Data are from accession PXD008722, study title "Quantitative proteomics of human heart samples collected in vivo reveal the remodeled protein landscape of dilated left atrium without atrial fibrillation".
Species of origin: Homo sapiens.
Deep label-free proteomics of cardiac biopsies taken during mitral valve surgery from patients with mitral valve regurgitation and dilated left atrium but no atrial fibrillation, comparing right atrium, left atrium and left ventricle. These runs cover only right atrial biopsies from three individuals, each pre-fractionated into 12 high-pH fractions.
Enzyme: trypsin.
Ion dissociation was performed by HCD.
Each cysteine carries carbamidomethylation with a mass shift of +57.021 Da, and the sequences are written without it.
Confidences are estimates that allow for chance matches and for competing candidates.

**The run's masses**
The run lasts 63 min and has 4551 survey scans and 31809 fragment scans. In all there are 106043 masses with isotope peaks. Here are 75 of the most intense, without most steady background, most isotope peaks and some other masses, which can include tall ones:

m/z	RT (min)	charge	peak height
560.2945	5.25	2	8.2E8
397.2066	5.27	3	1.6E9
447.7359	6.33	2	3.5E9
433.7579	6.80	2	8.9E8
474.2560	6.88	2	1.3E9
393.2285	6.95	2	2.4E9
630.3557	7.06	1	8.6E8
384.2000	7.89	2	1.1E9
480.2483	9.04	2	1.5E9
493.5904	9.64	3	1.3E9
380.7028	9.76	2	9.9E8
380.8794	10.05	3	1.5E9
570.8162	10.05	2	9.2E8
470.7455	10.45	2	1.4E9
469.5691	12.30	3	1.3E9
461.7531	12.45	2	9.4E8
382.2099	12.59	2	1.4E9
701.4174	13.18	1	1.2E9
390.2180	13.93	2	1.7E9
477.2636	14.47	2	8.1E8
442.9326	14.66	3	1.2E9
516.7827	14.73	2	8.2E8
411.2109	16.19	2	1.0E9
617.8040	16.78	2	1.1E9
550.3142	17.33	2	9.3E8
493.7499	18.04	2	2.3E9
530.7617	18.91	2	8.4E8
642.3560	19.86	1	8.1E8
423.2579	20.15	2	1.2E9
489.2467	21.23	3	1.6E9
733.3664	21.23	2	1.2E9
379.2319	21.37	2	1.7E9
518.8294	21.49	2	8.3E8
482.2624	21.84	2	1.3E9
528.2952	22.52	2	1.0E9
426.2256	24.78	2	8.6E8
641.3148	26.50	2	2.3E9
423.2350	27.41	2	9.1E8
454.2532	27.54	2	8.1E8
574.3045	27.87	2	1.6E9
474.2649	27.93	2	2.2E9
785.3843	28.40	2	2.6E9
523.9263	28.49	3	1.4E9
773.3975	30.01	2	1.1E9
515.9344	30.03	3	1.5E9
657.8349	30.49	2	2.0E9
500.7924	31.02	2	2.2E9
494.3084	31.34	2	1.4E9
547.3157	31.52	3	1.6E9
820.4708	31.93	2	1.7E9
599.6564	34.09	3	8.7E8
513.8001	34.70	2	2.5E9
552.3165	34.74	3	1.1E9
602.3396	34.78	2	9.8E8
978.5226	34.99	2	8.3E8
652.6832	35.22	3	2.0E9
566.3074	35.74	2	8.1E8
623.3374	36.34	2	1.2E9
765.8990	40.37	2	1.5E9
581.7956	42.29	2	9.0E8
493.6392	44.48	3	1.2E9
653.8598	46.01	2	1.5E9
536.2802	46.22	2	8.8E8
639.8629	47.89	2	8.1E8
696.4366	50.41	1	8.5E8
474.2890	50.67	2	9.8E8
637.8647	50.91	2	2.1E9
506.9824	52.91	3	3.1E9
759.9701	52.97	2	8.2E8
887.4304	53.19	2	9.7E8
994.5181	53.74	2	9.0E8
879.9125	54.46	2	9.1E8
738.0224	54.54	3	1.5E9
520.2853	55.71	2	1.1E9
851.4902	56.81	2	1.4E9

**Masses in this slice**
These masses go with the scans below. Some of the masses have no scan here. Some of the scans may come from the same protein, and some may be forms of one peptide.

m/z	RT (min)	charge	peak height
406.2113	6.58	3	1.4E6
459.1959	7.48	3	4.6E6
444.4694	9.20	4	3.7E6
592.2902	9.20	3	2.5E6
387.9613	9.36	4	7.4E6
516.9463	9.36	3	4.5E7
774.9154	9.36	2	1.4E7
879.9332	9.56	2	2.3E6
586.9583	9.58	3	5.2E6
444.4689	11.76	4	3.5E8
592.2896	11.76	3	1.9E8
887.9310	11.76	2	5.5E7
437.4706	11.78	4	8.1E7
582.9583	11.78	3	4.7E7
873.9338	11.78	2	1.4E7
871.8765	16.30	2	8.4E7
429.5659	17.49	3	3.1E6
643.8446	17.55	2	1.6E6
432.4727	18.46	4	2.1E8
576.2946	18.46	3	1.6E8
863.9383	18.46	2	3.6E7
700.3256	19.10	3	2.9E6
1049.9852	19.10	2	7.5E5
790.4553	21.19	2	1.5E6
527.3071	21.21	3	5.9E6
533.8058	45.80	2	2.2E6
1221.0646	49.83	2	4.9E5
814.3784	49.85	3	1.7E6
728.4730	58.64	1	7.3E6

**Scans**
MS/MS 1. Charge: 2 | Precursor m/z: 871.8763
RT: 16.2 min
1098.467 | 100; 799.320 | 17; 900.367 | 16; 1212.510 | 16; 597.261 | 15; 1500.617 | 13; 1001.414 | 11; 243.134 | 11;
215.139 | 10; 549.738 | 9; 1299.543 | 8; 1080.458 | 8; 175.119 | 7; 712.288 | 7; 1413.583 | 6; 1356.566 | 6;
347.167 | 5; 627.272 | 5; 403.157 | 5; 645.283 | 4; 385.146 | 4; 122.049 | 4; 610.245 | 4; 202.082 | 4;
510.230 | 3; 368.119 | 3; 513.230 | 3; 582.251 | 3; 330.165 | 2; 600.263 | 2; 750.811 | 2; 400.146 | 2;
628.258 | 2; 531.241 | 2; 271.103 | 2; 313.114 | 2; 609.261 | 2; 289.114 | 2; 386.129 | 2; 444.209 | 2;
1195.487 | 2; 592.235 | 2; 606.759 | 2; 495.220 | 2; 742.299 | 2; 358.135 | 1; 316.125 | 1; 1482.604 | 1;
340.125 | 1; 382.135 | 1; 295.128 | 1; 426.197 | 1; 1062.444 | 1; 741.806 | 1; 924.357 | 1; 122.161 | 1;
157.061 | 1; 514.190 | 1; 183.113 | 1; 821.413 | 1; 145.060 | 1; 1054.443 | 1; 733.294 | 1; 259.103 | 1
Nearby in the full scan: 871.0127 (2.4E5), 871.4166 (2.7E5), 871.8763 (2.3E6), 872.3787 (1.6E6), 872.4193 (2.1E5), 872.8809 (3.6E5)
Peak identities: y10+ at 1098.467, y7+ at 799.320, y8+ at 900.367, y11+ at 1212.510, y5+ at 597.261, y15+ at 1500.617, y9+ at 1001.414, b2+ at 243.134, a2+ at 215.139, y10++ at 549.738, y12+ at 1299.543, y10-H2O+ at 1080.458, y1+ at 175.119, y6+ at 712.288, y14+ at 1413.583, y13+ at 1356.566, y3+ at 347.167, b7-H2O+ at 627.272, b7+ at 645.283, int. SN at 202.082, y4+ at 510.230, b6-H2O+ at 513.230, b3+ at 330.165, y15++ at 750.811, b7-NH3+ at 628.258, b6+ at 531.241, int. SGGS at 289.114, b5+ at 444.209, y11-NH3+ at 1195.487, y11++ at 606.759, y15-NH3++ at 742.299, int. GGSN at 316.125, y15-H2O+ at 1482.604, b5-H2O+ at 426.197, y15-H2O++ at 741.806, int. SG at 145.060, int. GSN at 259.103
Peptide call: LESGGSNPTTSDSYGDR (firm)
Protein: Protein phosphatase 1 regulatory subunit 12B (PPP1R12B, O60237)

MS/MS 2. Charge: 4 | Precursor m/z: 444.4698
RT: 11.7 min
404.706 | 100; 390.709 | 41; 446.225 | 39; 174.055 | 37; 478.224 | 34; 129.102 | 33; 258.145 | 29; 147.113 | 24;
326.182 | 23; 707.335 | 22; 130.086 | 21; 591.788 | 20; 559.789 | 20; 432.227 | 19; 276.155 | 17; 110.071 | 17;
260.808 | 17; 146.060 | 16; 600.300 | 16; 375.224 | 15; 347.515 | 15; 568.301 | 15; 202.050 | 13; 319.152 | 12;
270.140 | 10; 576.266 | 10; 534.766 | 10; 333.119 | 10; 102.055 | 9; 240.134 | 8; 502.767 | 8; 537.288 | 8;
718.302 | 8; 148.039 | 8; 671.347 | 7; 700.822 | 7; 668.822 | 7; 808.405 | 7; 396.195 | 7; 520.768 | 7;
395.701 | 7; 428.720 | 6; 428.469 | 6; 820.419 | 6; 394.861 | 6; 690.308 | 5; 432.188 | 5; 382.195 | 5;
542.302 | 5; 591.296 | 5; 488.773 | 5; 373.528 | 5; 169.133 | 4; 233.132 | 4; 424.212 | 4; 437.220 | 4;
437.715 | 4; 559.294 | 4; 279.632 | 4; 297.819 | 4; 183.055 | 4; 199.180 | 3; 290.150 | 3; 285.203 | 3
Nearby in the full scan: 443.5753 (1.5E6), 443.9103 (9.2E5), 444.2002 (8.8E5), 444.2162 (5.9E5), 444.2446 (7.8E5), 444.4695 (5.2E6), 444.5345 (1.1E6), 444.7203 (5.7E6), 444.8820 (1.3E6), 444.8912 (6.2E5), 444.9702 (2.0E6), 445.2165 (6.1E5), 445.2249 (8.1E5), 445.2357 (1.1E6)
Peak identities: b6++ at 404.706, b7++ at 478.224, y1-H2O+ at 129.102, y2-H2O+ at 258.145, y1+ at 147.113, y5+ at 707.335, y1-NH3+ at 130.086, b9++ at 591.788, y2+ at 276.155, imm. H at 110.071, y3+ at 375.224, b7+++ at 319.152, b6+++ at 270.140, y4-NH3+ at 576.266, b8++ at 534.766, int. NW[Dioxidation] at 333.119, imm. E at 102.055, b5+ at 671.347, b10++ at 700.822, b6+ at 808.405, b6-NH3++ at 396.195, b6-H2O++ at 395.701, precursor-CH4SO++++ iso1 at 428.720, precursor-CH4SO++++ at 428.469, y6+ at 820.419, b9+++ at 394.861, y5-NH3+ at 690.308, int. NW[Dioxidation]V at 432.188, b4+ at 542.302, b2+ at 285.203
Peptide call: RKEQEHM[Oxidation]INW[Dioxidation]VEK (good)
Protein: ATP synthase peripheral stalk subunit b, mitochondrial (ATP5PB, P24539)

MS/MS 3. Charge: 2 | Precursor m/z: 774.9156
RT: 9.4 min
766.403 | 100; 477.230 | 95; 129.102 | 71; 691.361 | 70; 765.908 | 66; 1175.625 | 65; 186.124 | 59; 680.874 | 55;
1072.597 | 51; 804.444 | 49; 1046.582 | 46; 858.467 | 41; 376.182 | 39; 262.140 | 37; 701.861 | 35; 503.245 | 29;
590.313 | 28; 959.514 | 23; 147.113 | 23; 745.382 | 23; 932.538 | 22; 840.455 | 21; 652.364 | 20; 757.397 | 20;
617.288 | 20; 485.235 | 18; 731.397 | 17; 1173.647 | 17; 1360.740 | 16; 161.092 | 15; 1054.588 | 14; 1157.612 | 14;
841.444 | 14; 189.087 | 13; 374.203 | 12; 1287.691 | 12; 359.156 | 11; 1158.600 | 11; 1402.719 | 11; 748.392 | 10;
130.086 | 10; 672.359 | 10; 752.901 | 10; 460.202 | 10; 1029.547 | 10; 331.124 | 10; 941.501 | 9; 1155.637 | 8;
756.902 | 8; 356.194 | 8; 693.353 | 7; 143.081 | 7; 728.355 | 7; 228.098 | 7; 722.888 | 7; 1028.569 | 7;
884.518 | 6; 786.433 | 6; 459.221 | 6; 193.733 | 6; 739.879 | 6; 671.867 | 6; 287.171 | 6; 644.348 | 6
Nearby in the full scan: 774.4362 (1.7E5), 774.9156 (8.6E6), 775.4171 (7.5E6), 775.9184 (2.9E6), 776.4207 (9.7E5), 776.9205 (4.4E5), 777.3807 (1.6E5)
Peak identities: precursor-NH3++ at 766.403, y4+ at 477.230, y1-H2O+ at 129.102, y6+ at 691.361, precursor-H2O++ at 765.908, y10+ at 1175.625, int. GK at 186.124, y12++ at 680.874, b10+ at 1072.597, y7+ at 804.444, y9+ at 1046.582, b8+ at 858.467, y3+ at 376.182, y2+ at 262.140, b13++ at 701.861, b5+ at 503.245, y5+ at 590.313, b9+ at 959.514, y1+ at 147.113, b7+ at 745.382, y8+ at 932.538, b8-H2O+ at 840.455, y11++ at 652.364, b6+ at 617.288, b5-H2O+ at 485.235, y13++ at 731.397, b11+ at 1173.647, y12+ at 1360.740, a2+ at 161.092, b10-H2O+ at 1054.588, y10-H2O+ at 1157.612, b8-NH3+ at 841.444, b2+ at 189.087, b4+ at 374.203, b12+ at 1287.691, y3-NH3+ at 359.156, y10-NH3+ at 1158.600, b13+ at 1402.719, y1-NH3+ at 130.086, y12-NH3++ at 672.359, y4-NH3+ at 460.202, y9-NH3+ at 1029.547, int. TND at 331.124, b9-H2O+ at 941.501, b11-H2O+ at 1155.637, b4-H2O+ at 356.194, b13-NH3++ at 693.353, b7-NH3+ at 728.355, b3-H2O+ at 228.098, y13-NH3++ at 722.888, y9-H2O+ at 1028.569, y7-H2O+ at 786.433, y4-H2O+ at 459.221, y12-H2O++ at 671.867, int. TGK at 287.171, b12++ at 644.348
Peptide call: STGKENKITITNDK (firm)
Protein: Heat shock cognate 71 kDa protein (HSPA8, P11142) (or a close relative)

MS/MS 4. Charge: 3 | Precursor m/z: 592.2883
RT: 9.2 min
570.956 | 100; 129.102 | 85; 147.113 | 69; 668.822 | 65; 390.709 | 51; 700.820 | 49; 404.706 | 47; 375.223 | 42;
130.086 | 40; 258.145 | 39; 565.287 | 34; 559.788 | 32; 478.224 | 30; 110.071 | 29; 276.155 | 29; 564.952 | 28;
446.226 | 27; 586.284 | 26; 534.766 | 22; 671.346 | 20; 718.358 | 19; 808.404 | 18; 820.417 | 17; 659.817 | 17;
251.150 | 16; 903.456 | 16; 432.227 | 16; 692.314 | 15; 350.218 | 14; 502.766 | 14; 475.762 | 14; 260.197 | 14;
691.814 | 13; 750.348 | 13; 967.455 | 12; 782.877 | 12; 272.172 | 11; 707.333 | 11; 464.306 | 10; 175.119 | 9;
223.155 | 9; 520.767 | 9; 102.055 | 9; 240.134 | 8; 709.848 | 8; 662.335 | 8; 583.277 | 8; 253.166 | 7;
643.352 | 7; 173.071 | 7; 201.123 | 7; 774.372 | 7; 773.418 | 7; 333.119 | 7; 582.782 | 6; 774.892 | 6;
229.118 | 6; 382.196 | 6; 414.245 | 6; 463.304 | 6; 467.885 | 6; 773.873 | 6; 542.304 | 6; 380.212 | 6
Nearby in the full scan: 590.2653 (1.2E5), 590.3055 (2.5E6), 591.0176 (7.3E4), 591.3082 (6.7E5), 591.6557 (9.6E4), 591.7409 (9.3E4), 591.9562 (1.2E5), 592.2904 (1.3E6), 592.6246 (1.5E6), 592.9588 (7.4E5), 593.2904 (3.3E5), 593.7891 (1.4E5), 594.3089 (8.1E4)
The same neutral mass as scan 2, at another charge, but 3 min earlier. Shared peaks include that scan's b7++, b8++, b10++, y1+, y2+, y3+, y5+ and y6+.
Peak identities: precursor-CH4SO+++ at 570.956, y1-H2O+ at 129.102, y1+ at 147.113, b10++ at 700.820, b6++ at 404.706, y3+ at 375.223, y1-NH3+ at 130.086, y2-H2O+ at 258.145, b7++ at 478.224, imm. H at 110.071, y2+ at 276.155, precursor-H2O+++ at 586.284, b8++ at 534.766, b5+ at 671.346, b6+ at 808.404, y6+ at 820.417, y7-CH4SO+ at 903.456, b10-NH3++ at 692.314, b10-H2O++ at 691.814, b11++ at 750.348, y7+ at 967.455, y5+ at 707.333, imm. E at 102.055, b9-NH3++ at 583.277, a5+ at 643.352, int. VE-CO at 201.123, int. NW[Dioxidation] at 333.119, b9-H2O++ at 582.782, int. VE at 229.118, b3+ at 414.245, b4+ at 542.304
Peptide call: RKEQEHM[Oxidation]INW[Dioxidation]VEK (good)
Protein: ATP synthase peripheral stalk subunit b, mitochondrial (ATP5PB, P24539)

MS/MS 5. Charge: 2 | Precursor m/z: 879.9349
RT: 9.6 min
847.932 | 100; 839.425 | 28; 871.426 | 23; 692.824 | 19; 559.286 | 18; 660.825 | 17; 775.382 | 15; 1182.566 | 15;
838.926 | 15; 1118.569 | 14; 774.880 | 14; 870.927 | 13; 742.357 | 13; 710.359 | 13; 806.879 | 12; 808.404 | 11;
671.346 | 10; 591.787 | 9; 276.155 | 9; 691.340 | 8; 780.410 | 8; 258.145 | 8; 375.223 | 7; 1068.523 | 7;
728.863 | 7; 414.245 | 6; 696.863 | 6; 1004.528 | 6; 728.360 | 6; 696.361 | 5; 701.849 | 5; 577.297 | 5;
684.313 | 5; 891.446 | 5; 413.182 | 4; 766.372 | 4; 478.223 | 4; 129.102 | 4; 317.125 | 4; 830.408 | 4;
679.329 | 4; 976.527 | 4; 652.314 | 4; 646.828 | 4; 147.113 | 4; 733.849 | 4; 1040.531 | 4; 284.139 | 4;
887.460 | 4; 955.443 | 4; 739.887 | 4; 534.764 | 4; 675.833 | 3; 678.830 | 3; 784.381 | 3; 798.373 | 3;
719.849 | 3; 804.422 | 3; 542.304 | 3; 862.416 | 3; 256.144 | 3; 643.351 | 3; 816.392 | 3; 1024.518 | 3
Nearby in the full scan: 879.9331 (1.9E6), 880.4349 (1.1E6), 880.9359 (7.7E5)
Against scan 4, this peptide measures about 15.99 Da lighter. Shared peaks include scan 4's b4+, b5+, b6+, b7++, b8++, y1+, y2+ and y3+. Shifted by that mass, divided by the ion's charge: scan 4's b10++ to 692.824, b11++ to 742.357, y5+ to 691.340, y6+ to 804.422.
Peak identities: precursor-CH4SO++ at 847.932, precursor-NH3++ at 871.426, b10++ at 692.824, y4-H2O+ at 559.286, b9+ at 1182.566, b9-CH4SO+ at 1118.569, precursor-H2O++ at 870.927, b11++ at 742.357, b12++ at 806.879, b6+ at 808.404, b5+ at 671.346, b9++ at 591.787, y2+ at 276.155, y5+ at 691.340, a6+ at 780.410, y2-H2O+ at 258.145, y3+ at 375.223, b8+ at 1068.523, b3+ at 414.245, b8-CH4SO+ at 1004.528, y4+ at 577.297, b10-NH3++ at 684.313, b7-CH4SO+ at 891.446, b7++ at 478.223, y1-H2O+ at 129.102, y1+ at 147.113, b11-NH3++ at 733.849, a8+ at 1040.531, y7-CH4SO+ at 887.460, b7+ at 955.443, b8++ at 534.764, b12-NH3++ at 798.373, y6+ at 804.422, b4+ at 542.304, a5+ at 643.351, y8-CH4SO+ at 1024.518
Peptide call: RKEQEHM[Oxidation]INW[Oxidation]VEK (good)
Protein: ATP synthase peripheral stalk subunit b, mitochondrial (ATP5PB, P24539)

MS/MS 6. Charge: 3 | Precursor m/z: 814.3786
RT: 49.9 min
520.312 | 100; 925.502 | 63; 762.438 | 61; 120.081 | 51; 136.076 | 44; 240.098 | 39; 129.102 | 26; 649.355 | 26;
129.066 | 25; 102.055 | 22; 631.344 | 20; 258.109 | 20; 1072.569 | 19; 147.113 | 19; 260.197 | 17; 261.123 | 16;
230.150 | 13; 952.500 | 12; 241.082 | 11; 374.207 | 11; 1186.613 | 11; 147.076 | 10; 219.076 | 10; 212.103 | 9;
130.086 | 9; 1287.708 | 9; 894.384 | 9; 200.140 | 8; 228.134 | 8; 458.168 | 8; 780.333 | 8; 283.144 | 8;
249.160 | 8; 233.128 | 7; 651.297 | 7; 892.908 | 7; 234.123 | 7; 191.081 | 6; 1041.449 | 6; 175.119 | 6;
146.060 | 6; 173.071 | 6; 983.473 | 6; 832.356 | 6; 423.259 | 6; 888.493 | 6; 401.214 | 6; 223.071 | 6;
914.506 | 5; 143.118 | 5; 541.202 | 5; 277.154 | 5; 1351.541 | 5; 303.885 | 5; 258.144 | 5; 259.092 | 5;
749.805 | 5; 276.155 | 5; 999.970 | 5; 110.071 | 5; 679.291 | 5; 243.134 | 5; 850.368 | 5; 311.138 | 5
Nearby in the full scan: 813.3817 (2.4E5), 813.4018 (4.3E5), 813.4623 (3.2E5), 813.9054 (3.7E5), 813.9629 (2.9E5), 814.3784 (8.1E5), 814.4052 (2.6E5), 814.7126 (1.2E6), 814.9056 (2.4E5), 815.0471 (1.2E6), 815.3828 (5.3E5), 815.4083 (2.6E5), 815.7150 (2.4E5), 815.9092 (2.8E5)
Peak identities: y4+ at 520.312, y7+ at 925.502, y6+ at 762.438, imm. F at 120.081, imm. Y at 136.076, b2-H2O+ at 240.098, y1-H2O+ at 129.102, y5+ at 649.355, a1+ at 102.055, y5-H2O+ at 631.344, b2+ at 258.109, y8+ at 1072.569, y1+ at 147.113, y2+ at 260.197, int. PY at 261.123, int. TK at 230.150, b2-NH3+ at 241.082, int. PYL at 374.207, y9+ at 1186.613, y1-NH3+ at 130.086, b3-H2O+ at 458.168, int. FY-CO at 283.144, int. YL-CO at 249.160, int. PY-CO at 233.128, y15++ at 983.473, y3+ at 423.259, int. YL at 277.154, b10-H2O+ at 1351.541, int. EE at 259.092, b11-H2O++ at 749.805, int. LE at 243.134, b6-H2O+ at 850.368, int. FY at 311.138
Peptide call: EQW[Dioxidation]TKYEEENFYLEPYLK (good)
Protein: Cytochrome b-c1 complex subunit 7 (UQCRB, P14927)

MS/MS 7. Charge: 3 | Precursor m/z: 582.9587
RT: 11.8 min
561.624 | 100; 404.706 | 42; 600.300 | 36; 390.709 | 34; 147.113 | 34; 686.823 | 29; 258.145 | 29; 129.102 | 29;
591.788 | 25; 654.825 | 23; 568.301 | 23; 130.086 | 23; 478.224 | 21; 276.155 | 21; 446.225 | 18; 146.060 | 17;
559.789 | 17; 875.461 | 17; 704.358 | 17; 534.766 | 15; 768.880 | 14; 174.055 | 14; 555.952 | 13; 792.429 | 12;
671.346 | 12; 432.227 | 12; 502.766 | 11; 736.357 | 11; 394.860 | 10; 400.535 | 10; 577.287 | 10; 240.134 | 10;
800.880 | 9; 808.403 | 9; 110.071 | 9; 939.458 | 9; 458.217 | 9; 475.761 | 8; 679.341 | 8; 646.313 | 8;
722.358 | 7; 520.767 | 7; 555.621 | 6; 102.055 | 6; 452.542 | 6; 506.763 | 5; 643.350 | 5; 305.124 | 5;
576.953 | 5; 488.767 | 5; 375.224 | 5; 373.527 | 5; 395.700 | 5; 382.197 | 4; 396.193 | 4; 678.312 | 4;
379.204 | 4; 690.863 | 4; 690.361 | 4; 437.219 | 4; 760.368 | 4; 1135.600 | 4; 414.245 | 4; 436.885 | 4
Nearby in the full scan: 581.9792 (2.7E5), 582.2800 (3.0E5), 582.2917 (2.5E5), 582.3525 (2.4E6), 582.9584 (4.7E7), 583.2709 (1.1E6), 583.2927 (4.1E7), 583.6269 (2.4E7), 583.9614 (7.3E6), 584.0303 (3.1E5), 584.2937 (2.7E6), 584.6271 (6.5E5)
Against scan 5, this peptide measures about 12.00 Da lighter. The peaks in common include that scan's b5+, b6+, b7++, b8++, b9++, y1+, y2+ and y3+. Moved by the same mass, divided by the ion's charge: scan 5's b10++ to 686.823, b11++ to 736.357, b12++ to 800.880, y5+ to 679.341, y6+ to 792.429.
Peak identities: precursor-CH4SO+++ at 561.624, b6++ at 404.706, y1+ at 147.113, b10++ at 686.823, y2-H2O+ at 258.145, y1-H2O+ at 129.102, b9++ at 591.788, y1-NH3+ at 130.086, b7++ at 478.224, y2+ at 276.155, y7-CH4SO+ at 875.461, b8++ at 534.766, y6+ at 792.429, b5+ at 671.346, b11++ at 736.357, precursor-NH3+++ at 577.287, b12++ at 800.880, b6+ at 808.403, imm. H at 110.071, y7+ at 939.458, y5+ at 679.341, imm. E at 102.055, a5+ at 643.350, precursor-H2O+++ at 576.953, y3+ at 375.224, b6-H2O++ at 395.700, b6-NH3++ at 396.193, b10-NH3++ at 678.312, b3+ at 414.245
Peptide call: RKEQEHM[Oxidation]INW[Trp->Kynurenin]VEK (good)
Protein: ATP synthase peripheral stalk subunit b, mitochondrial (ATP5PB, P24539)

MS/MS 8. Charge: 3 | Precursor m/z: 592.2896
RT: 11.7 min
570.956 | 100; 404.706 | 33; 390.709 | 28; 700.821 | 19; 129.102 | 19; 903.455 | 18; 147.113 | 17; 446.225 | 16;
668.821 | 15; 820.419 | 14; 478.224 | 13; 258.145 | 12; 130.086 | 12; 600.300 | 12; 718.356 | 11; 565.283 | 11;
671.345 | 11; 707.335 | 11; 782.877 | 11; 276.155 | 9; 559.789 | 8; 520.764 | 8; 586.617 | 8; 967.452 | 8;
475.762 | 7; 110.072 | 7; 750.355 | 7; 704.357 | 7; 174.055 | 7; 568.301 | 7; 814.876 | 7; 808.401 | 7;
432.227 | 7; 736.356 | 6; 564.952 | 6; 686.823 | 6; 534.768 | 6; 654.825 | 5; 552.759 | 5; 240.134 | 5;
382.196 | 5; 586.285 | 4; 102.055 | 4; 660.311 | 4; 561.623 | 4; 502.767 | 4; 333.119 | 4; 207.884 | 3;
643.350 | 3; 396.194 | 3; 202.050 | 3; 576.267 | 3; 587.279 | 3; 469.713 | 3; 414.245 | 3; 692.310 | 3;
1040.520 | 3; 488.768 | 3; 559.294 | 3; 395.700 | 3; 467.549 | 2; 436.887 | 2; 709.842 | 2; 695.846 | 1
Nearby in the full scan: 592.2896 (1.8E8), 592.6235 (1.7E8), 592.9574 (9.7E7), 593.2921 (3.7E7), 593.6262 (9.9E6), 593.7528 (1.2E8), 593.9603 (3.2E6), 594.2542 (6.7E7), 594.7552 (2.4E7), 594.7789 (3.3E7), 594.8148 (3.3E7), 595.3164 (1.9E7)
The same neutral mass as scan 2, at another charge and at about the same time. Recurring here: scan 2's b6++, b7++, b8++, b10++, y1+, y2+, y5+ and y6+.
Peak identities: precursor-CH4SO+++ at 570.956, b6++ at 404.706, b10++ at 700.821, y1-H2O+ at 129.102, y7-CH4SO+ at 903.455, y1+ at 147.113, y6+ at 820.419, b7++ at 478.224, y2-H2O+ at 258.145, y1-NH3+ at 130.086, b5+ at 671.345, y5+ at 707.335, y2+ at 276.155, y8-CH4SO++ at 520.764, precursor-NH3+++ at 586.617, y7+ at 967.452, imm. H at 110.072, b11++ at 750.355, b12++ at 814.876, b6+ at 808.401, b8++ at 534.768, y8++ at 552.759, precursor-H2O+++ at 586.285, imm. E at 102.055, a5+ at 643.350, b6-NH3++ at 396.194, y4-NH3+ at 576.267, b7-NH3++ at 469.713, b3+ at 414.245, b10-NH3++ at 692.310, y8-CH4SO+ at 1040.520, b6-H2O++ at 395.700
Peptide call: RKEQEHM[Oxidation]INW[Dioxidation]VEK (good)
Protein: ATP synthase peripheral stalk subunit b, mitochondrial (ATP5PB, P24539)

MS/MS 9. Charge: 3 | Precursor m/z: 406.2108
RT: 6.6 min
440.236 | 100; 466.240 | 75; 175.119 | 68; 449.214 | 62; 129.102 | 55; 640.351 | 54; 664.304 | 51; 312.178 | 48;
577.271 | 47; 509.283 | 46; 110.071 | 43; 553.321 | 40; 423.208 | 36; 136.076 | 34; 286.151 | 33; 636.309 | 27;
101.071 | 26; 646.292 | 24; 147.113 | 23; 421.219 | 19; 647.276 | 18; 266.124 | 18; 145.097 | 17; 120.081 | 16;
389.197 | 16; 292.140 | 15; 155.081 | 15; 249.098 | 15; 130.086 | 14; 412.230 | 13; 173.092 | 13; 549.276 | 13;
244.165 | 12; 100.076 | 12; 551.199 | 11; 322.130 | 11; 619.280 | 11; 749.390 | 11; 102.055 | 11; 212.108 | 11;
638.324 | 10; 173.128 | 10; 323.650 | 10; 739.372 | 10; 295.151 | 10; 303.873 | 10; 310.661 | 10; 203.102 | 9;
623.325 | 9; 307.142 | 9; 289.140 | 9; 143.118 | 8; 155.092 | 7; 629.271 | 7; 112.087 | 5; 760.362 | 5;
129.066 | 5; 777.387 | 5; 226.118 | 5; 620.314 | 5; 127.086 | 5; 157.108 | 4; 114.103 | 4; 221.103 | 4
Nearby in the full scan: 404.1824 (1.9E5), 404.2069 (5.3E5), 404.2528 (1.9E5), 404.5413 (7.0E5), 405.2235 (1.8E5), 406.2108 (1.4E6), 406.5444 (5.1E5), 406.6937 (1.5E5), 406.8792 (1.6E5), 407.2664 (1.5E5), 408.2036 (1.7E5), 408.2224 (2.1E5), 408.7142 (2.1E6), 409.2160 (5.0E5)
Peak identities: y3+ at 440.236, y7++ at 466.240, y1+ at 175.119, b3+ at 449.214, y5+ at 640.351, b5+ at 664.304, y2+ at 312.178, b4+ at 577.271, imm. H at 110.071, y4+ at 553.321, y3-NH3+ at 423.208, imm. Y at 136.076, b2+ at 286.151, a5+ at 636.309, imm. Q at 101.071, b5-H2O+ at 646.292, a3+ at 421.219, b5-NH3+ at 647.276, int. QH at 266.124, b6++ at 389.197, a4+ at 549.276, a6+ at 749.390, imm. E at 102.055, y3-NH3++ at 212.108, b5-H2O++ at 323.650, y2-NH3+ at 295.151, y5-NH3+ at 623.325, b4++ at 289.140, imm. R-NH3 at 112.087, b6-NH3+ at 760.362, b6+ at 777.387, y1-H2O+ at 157.108
Peptide call: REYQSLQHR (firm)
Protein: REST corepressor 3 (RCOR3, Q9P2K3)

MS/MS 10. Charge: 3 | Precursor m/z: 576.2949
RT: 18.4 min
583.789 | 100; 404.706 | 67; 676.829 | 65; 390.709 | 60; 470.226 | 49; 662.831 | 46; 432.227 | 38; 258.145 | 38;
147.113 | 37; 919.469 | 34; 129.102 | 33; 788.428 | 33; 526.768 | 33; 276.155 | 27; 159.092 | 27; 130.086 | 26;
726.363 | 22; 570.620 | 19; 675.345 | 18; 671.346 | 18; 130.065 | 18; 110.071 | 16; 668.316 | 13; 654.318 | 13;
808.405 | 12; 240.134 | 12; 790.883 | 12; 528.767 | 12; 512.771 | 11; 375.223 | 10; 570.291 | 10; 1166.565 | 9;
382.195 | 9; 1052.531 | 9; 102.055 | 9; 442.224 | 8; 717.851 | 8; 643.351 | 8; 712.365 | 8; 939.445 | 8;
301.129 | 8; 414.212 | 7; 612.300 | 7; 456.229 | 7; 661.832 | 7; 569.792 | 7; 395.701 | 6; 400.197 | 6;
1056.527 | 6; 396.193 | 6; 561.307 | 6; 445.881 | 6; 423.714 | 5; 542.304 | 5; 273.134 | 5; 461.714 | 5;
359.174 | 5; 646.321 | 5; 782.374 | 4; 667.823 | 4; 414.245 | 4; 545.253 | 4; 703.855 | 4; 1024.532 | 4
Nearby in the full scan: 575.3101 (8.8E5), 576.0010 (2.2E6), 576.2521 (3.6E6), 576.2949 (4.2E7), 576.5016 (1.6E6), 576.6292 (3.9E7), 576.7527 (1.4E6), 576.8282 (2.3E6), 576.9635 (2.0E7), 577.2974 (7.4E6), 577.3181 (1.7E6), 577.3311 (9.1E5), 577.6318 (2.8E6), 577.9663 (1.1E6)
Against scan 5, the neutral mass is about 31.99 Da lighter. Recurring here: that scan's b3+, b4+, b5+, b6+, y1+, y2+ and y3+. Moved by the same mass, divided by the ion's charge: that scan's b10++ to 676.829, b11++ to 726.363, b12++ to 790.883.
Peak identities: b9++ at 583.789, b6++ at 404.706, b10++ at 676.829, b7++ at 470.226, y2-H2O+ at 258.145, y1+ at 147.113, y7+ at 919.469, y1-H2O+ at 129.102, y6+ at 788.428, b8++ at 526.768, y2+ at 276.155, imm. W at 159.092, y1-NH3+ at 130.086, b11++ at 726.363, precursor-NH3+++ at 570.620, y5+ at 675.345, b5+ at 671.346, imm. H at 110.071, b10-NH3++ at 668.316, b5-NH3+ at 654.318, b6+ at 808.405, b12++ at 790.883, y8++ at 528.767, y3+ at 375.223, precursor-H2O+++ at 570.291, b9+ at 1166.565, b8+ at 1052.531, imm. E at 102.055, b11-NH3++ at 717.851, a5+ at 643.351, b7+ at 939.445, int. NW at 301.129, int. INW at 414.212, b6-H2O++ at 395.701, int. NWV at 400.197, y8+ at 1056.527, b6-NH3++ at 396.193, y4+ at 561.307, b4+ at 542.304, int. NW-CO at 273.134, b7-NH3++ at 461.714, int. MIN at 359.174, b12-NH3++ at 782.374, b10-H2O++ at 667.823, b3+ at 414.245, int. MINW at 545.253, a8+ at 1024.532
Peptide call: RKEQEHMINWVEK (firm)
Protein: ATP synthase peripheral stalk subunit b, mitochondrial (ATP5PB, P24539)

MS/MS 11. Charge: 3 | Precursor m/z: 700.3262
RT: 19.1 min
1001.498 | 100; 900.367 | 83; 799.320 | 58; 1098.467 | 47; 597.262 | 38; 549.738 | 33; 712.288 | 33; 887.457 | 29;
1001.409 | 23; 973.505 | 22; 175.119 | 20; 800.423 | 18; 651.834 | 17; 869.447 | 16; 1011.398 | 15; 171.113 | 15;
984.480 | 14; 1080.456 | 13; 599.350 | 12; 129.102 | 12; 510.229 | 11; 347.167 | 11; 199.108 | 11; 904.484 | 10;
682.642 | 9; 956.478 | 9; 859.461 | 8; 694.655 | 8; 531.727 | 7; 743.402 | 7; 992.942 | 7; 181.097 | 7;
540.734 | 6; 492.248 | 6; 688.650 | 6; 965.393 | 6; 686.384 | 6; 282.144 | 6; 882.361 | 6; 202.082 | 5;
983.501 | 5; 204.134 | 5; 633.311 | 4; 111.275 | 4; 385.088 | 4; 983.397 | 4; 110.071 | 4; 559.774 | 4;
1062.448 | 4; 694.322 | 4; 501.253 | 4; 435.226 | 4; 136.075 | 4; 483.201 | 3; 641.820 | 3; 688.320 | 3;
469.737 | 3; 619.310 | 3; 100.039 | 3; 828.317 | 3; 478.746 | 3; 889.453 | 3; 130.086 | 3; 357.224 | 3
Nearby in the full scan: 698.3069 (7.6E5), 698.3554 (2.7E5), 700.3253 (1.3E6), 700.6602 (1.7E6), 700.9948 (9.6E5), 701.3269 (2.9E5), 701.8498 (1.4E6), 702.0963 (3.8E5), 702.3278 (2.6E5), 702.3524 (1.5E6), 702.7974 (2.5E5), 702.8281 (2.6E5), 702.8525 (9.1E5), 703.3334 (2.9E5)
Compared with scan 1, the neutral mass is about 356.22 Da heavier. Recurring here: that scan's y4+, y5+, y6+, y7+, y8+, y9+, y10+ and y10++. Moved by the same mass: scan 1's b2+ to 599.350 (b5+ here), b3+ to 686.384 (b6+ here), b5+ to 800.423 (b8+ here), b6+ to 887.457 (b9+ here), b7+ to 1001.498 (b10+ here).
Peak identities: b10+ at 1001.498, y8+ at 900.367, y7+ at 799.320, y10+ at 1098.467, y5+ at 597.262, y10++ at 549.738, y6+ at 712.288, b9+ at 887.457, y9+ at 1001.409, a10+ at 973.505, y1+ at 175.119, b8+ at 800.423, b9-H2O+ at 869.447, int. PT-CO at 171.113, b10-NH3+ at 984.480, y10-H2O+ at 1080.456, b5+ at 599.350, y4+ at 510.229, y3+ at 347.167, int. PT at 199.108, a9+ at 859.461, precursor-NH3+++ at 694.655, b7+ at 743.402, int. PT-H2O at 181.097, y10-H2O++ at 540.734, b10-H2O++ at 492.248, b6+ at 686.384, y8-H2O+ at 882.361, int. SN at 202.082, y9-H2O+ at 983.397, precursor-H2O+++ at 694.322, b10++ at 501.253, b9-H2O++ at 435.226, imm. Y at 136.075, b13-H2O++ at 641.820, b3+ at 357.224
Peptide call: LSRLESGGSNPTTSDSYGDR (firm)
Protein: Protein phosphatase 1 regulatory subunit 12B (PPP1R12B, O60237)

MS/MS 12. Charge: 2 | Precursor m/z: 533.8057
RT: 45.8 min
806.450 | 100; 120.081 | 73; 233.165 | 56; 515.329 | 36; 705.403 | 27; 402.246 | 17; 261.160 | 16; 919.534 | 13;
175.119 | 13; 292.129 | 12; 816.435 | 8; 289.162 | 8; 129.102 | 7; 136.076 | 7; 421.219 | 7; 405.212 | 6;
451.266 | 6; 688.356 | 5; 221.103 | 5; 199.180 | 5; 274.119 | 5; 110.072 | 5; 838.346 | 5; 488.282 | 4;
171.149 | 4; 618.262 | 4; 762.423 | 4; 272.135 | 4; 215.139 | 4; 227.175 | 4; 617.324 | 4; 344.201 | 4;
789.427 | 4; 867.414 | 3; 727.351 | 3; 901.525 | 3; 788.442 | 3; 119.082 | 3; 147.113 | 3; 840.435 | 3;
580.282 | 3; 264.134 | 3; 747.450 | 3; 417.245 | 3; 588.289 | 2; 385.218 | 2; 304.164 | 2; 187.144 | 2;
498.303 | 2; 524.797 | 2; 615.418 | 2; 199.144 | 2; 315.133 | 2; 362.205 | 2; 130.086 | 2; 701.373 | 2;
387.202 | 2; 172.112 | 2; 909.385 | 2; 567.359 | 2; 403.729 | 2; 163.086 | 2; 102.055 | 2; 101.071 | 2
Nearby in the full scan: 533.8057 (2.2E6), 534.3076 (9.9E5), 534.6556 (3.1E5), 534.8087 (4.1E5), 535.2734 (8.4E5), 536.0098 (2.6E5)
Peak identities: y6+ at 806.450, imm. F at 120.081, a2+ at 233.165, y4+ at 515.329, y5+ at 705.403, y3+ at 402.246, b2+ at 261.160, y7+ at 919.534, y1+ at 175.119, int. TW[Trp->Kynurenin] at 292.129, y2+ at 289.162, int. LTW[Trp->Kynurenin] at 405.212, y7-H2O++ at 451.266, int. IL-CO at 199.180, int. TW[Trp->Kynurenin]-H2O at 274.119, y2-NH3+ at 272.135, int. LT at 215.139, int. IL at 227.175, y6-NH3+ at 789.427, y7-H2O+ at 901.525, y6-H2O+ at 788.442, int. TW[Trp->Kynurenin]-CO at 264.134, y3-NH3+ at 385.218, int. W[Trp->Kynurenin]I at 304.164, int. LT-CO at 187.144, y4-NH3+ at 498.303, precursor-H2O++ at 524.797, b3+ at 362.205, int. LTW[Trp->Kynurenin]-H2O at 387.202, y6++ at 403.729
Peptide call: FLTW[Trp->Kynurenin]ILNR (good)
Protein: Asparagine--tRNA ligase, cytoplasmic (NARS1, O43776)

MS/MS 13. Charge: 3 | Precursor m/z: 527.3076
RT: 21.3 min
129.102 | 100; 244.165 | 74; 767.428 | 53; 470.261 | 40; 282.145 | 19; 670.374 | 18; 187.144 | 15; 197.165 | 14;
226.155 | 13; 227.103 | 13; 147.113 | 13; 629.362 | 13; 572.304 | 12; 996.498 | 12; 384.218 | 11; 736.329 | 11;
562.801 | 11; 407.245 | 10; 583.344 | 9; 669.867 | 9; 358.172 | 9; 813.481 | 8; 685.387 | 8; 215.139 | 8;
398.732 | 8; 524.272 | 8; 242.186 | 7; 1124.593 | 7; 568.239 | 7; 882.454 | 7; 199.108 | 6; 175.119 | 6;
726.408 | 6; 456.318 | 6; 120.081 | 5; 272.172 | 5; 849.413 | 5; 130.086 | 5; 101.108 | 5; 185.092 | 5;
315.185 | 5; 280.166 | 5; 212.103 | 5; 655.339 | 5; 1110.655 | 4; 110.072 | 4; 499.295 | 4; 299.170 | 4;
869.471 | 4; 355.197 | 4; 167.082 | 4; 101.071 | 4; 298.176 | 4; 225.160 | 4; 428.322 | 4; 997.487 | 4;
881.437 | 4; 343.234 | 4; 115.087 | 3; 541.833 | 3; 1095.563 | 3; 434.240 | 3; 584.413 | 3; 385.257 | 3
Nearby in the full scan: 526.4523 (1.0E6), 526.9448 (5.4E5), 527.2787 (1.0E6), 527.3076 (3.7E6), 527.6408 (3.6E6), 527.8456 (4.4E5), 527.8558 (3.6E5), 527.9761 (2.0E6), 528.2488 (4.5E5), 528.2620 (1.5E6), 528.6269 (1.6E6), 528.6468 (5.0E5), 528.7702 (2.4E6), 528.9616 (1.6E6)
Peak identities: y1-H2O+ at 129.102, y2+ at 244.165, y7+ at 767.428, y4+ at 470.261, y6+ at 670.374, int. IT-CO at 187.144, y2-H2O+ at 226.155, int. PE at 227.103, y1+ at 147.113, y9+ at 996.498, y7++ at 384.218, y10++ at 562.801, b7++ at 407.245, y5+ at 583.344, y12++ at 669.867, int. KND at 358.172, b7+ at 813.481, int. IT at 215.139, b7-NH3++ at 398.732, int. PSLPE at 524.272, b2+ at 242.186, y10+ at 1124.593, y8+ at 882.454, int. PE-CO at 199.108, y13++ at 726.408, b4+ at 456.318, y1-NH3+ at 130.086, a1+ at 101.108, int. PS at 185.092, int. PSL-H2O at 280.166, b10+ at 1110.655, y3-H2O+ at 355.197, int. PS-H2O at 167.082, int. PSL at 298.176, b2-NH3+ at 225.160, a4+ at 428.322, b3+ at 343.234, b5+ at 584.413
Peptide call: KITIKNDPSLPEPK (firm)
Protein: Asparagine--tRNA ligase, cytoplasmic (NARS1, O43776)

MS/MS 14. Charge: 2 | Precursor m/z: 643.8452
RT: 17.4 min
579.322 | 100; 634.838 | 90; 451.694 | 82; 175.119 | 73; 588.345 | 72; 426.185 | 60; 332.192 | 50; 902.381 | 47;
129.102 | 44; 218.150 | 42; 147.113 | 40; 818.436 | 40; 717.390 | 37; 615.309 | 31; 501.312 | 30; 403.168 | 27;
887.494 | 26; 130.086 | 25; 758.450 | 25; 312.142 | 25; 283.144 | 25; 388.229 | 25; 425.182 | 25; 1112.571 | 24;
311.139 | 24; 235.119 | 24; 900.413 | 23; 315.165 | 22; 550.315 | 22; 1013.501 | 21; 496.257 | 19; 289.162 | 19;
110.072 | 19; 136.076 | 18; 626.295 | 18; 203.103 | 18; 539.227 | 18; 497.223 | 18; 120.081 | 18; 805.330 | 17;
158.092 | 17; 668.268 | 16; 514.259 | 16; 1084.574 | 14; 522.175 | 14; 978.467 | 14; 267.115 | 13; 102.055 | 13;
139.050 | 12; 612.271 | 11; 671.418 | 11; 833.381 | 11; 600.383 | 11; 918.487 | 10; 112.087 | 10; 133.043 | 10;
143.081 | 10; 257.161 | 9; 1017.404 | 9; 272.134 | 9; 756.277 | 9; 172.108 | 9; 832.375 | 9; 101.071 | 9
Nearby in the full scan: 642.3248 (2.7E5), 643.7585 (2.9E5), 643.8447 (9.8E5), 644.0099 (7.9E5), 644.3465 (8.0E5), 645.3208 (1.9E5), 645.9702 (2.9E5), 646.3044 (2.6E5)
Peak identities: y10++ at 579.322, precursor-H2O++ at 634.838, y1+ at 175.119, y4+ at 501.312, y8+ at 887.494, y7+ at 758.450, b10+ at 1112.571, b8+ at 900.413, b9+ at 1013.501, y1-NH3+ at 158.092, a10+ at 1084.574, a1+ at 102.055, y6+ at 671.418, y5+ at 600.383, imm. R-NH3 at 112.087, y2-NH3+ at 257.161
Peptide call: ENRESAVNLVR (firm)
Protein: Protein phosphatase 1 regulatory subunit 12B (PPP1R12B, O60237)

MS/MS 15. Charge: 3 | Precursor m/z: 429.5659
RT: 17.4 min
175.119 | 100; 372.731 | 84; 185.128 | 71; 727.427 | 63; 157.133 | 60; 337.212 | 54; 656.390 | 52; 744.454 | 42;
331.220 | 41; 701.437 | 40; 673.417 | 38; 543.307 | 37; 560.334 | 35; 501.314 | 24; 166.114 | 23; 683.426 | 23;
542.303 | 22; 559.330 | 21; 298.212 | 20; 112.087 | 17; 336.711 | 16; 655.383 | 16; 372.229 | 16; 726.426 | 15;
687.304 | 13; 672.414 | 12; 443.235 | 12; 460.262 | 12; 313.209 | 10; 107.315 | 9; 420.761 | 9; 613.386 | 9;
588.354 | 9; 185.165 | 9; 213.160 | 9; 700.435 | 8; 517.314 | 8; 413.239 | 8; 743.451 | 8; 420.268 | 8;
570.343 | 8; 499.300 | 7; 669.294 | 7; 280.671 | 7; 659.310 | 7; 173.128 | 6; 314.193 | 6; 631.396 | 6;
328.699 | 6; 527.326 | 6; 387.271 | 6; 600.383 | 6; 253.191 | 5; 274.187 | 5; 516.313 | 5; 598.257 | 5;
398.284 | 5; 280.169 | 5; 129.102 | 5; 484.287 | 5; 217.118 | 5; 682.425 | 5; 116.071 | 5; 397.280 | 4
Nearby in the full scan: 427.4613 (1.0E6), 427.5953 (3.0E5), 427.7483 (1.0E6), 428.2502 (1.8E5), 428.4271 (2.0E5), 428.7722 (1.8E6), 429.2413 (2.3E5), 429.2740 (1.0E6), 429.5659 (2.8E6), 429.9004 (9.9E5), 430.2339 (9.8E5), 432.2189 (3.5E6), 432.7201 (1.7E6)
Same neutral mass as scan 14, in a different charge state and at about the same time. Shared peaks include scan 14's y1+, y4+ and y5+.
Peak identities: y1+ at 175.119, y4+ at 501.314, imm. R-NH3 at 112.087, b6+ at 687.304, b6-H2O+ at 669.294, a6+ at 659.310, y3+ at 387.271, y5+ at 600.383, y2+ at 274.187, b5-H2O+ at 598.257, y4-NH3+ at 484.287
Peptide call: ENRESAVNLVR (good)
Protein: Protein phosphatase 1 regulatory subunit 12B (PPP1R12B, O60237)

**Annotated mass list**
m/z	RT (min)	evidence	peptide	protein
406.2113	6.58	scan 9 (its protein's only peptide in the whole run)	REYQSLQHR	RCOR3 (rests on one peptide)
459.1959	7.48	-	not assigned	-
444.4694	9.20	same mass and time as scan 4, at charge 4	RKEQEHM[Oxidation]INW[Dioxidation]VEK	ATP5PB
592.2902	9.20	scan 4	RKEQEHM[Oxidation]INW[Dioxidation]VEK	ATP5PB
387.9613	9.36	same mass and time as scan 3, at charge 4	STGKENKITITNDK	HSPA8 (or a close relative)
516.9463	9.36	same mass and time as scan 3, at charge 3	STGKENKITITNDK	HSPA8 (or a close relative)
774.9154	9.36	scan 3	STGKENKITITNDK	HSPA8 (or a close relative)
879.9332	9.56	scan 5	RKEQEHM[Oxidation]INW[Oxidation]VEK	ATP5PB
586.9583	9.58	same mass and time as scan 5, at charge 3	RKEQEHM[Oxidation]INW[Oxidation]VEK	ATP5PB
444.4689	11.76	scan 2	RKEQEHM[Oxidation]INW[Dioxidation]VEK	ATP5PB
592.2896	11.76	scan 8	RKEQEHM[Oxidation]INW[Dioxidation]VEK	ATP5PB
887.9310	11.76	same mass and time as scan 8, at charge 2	RKEQEHM[Oxidation]INW[Dioxidation]VEK	ATP5PB
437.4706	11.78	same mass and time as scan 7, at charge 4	RKEQEHM[Oxidation]INW[Trp->Kynurenin]VEK	ATP5PB
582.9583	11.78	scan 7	RKEQEHM[Oxidation]INW[Trp->Kynurenin]VEK	ATP5PB
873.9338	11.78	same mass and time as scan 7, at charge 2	RKEQEHM[Oxidation]INW[Trp->Kynurenin]VEK	ATP5PB
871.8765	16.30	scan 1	LESGGSNPTTSDSYGDR	PPP1R12B
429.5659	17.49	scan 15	ENRESAVNLVR	PPP1R12B
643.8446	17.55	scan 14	ENRESAVNLVR	PPP1R12B
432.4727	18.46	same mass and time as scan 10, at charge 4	RKEQEHMINWVEK	ATP5PB
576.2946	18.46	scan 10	RKEQEHMINWVEK	ATP5PB
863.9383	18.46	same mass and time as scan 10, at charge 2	RKEQEHMINWVEK	ATP5PB
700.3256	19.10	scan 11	LSRLESGGSNPTTSDSYGDR	PPP1R12B
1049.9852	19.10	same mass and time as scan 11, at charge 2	LSRLESGGSNPTTSDSYGDR	PPP1R12B
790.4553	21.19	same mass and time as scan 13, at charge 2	KITIKNDPSLPEPK	NARS1
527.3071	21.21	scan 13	KITIKNDPSLPEPK	NARS1
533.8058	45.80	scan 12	FLTW[Trp->Kynurenin]ILNR	NARS1
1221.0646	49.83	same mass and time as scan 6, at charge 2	EQW[Dioxidation]TKYEEENFYLEPYLK	UQCRB
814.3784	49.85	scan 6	EQW[Dioxidation]TKYEEENFYLEPYLK	UQCRB
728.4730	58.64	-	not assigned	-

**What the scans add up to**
- Scans 1, 11, 14 and 15: 3 peptides of Protein phosphatase 1 regulatory subunit 12B (PPP1R12B, O60237). These scans cover residues 512-522 and 834-853 of its 982 residues.
- Scans 12 and 13: 2 peptides of Asparagine--tRNA ligase, cytoplasmic (NARS1, O43776). These scans cover residues 100-113 and 523-530 of its 548 residues.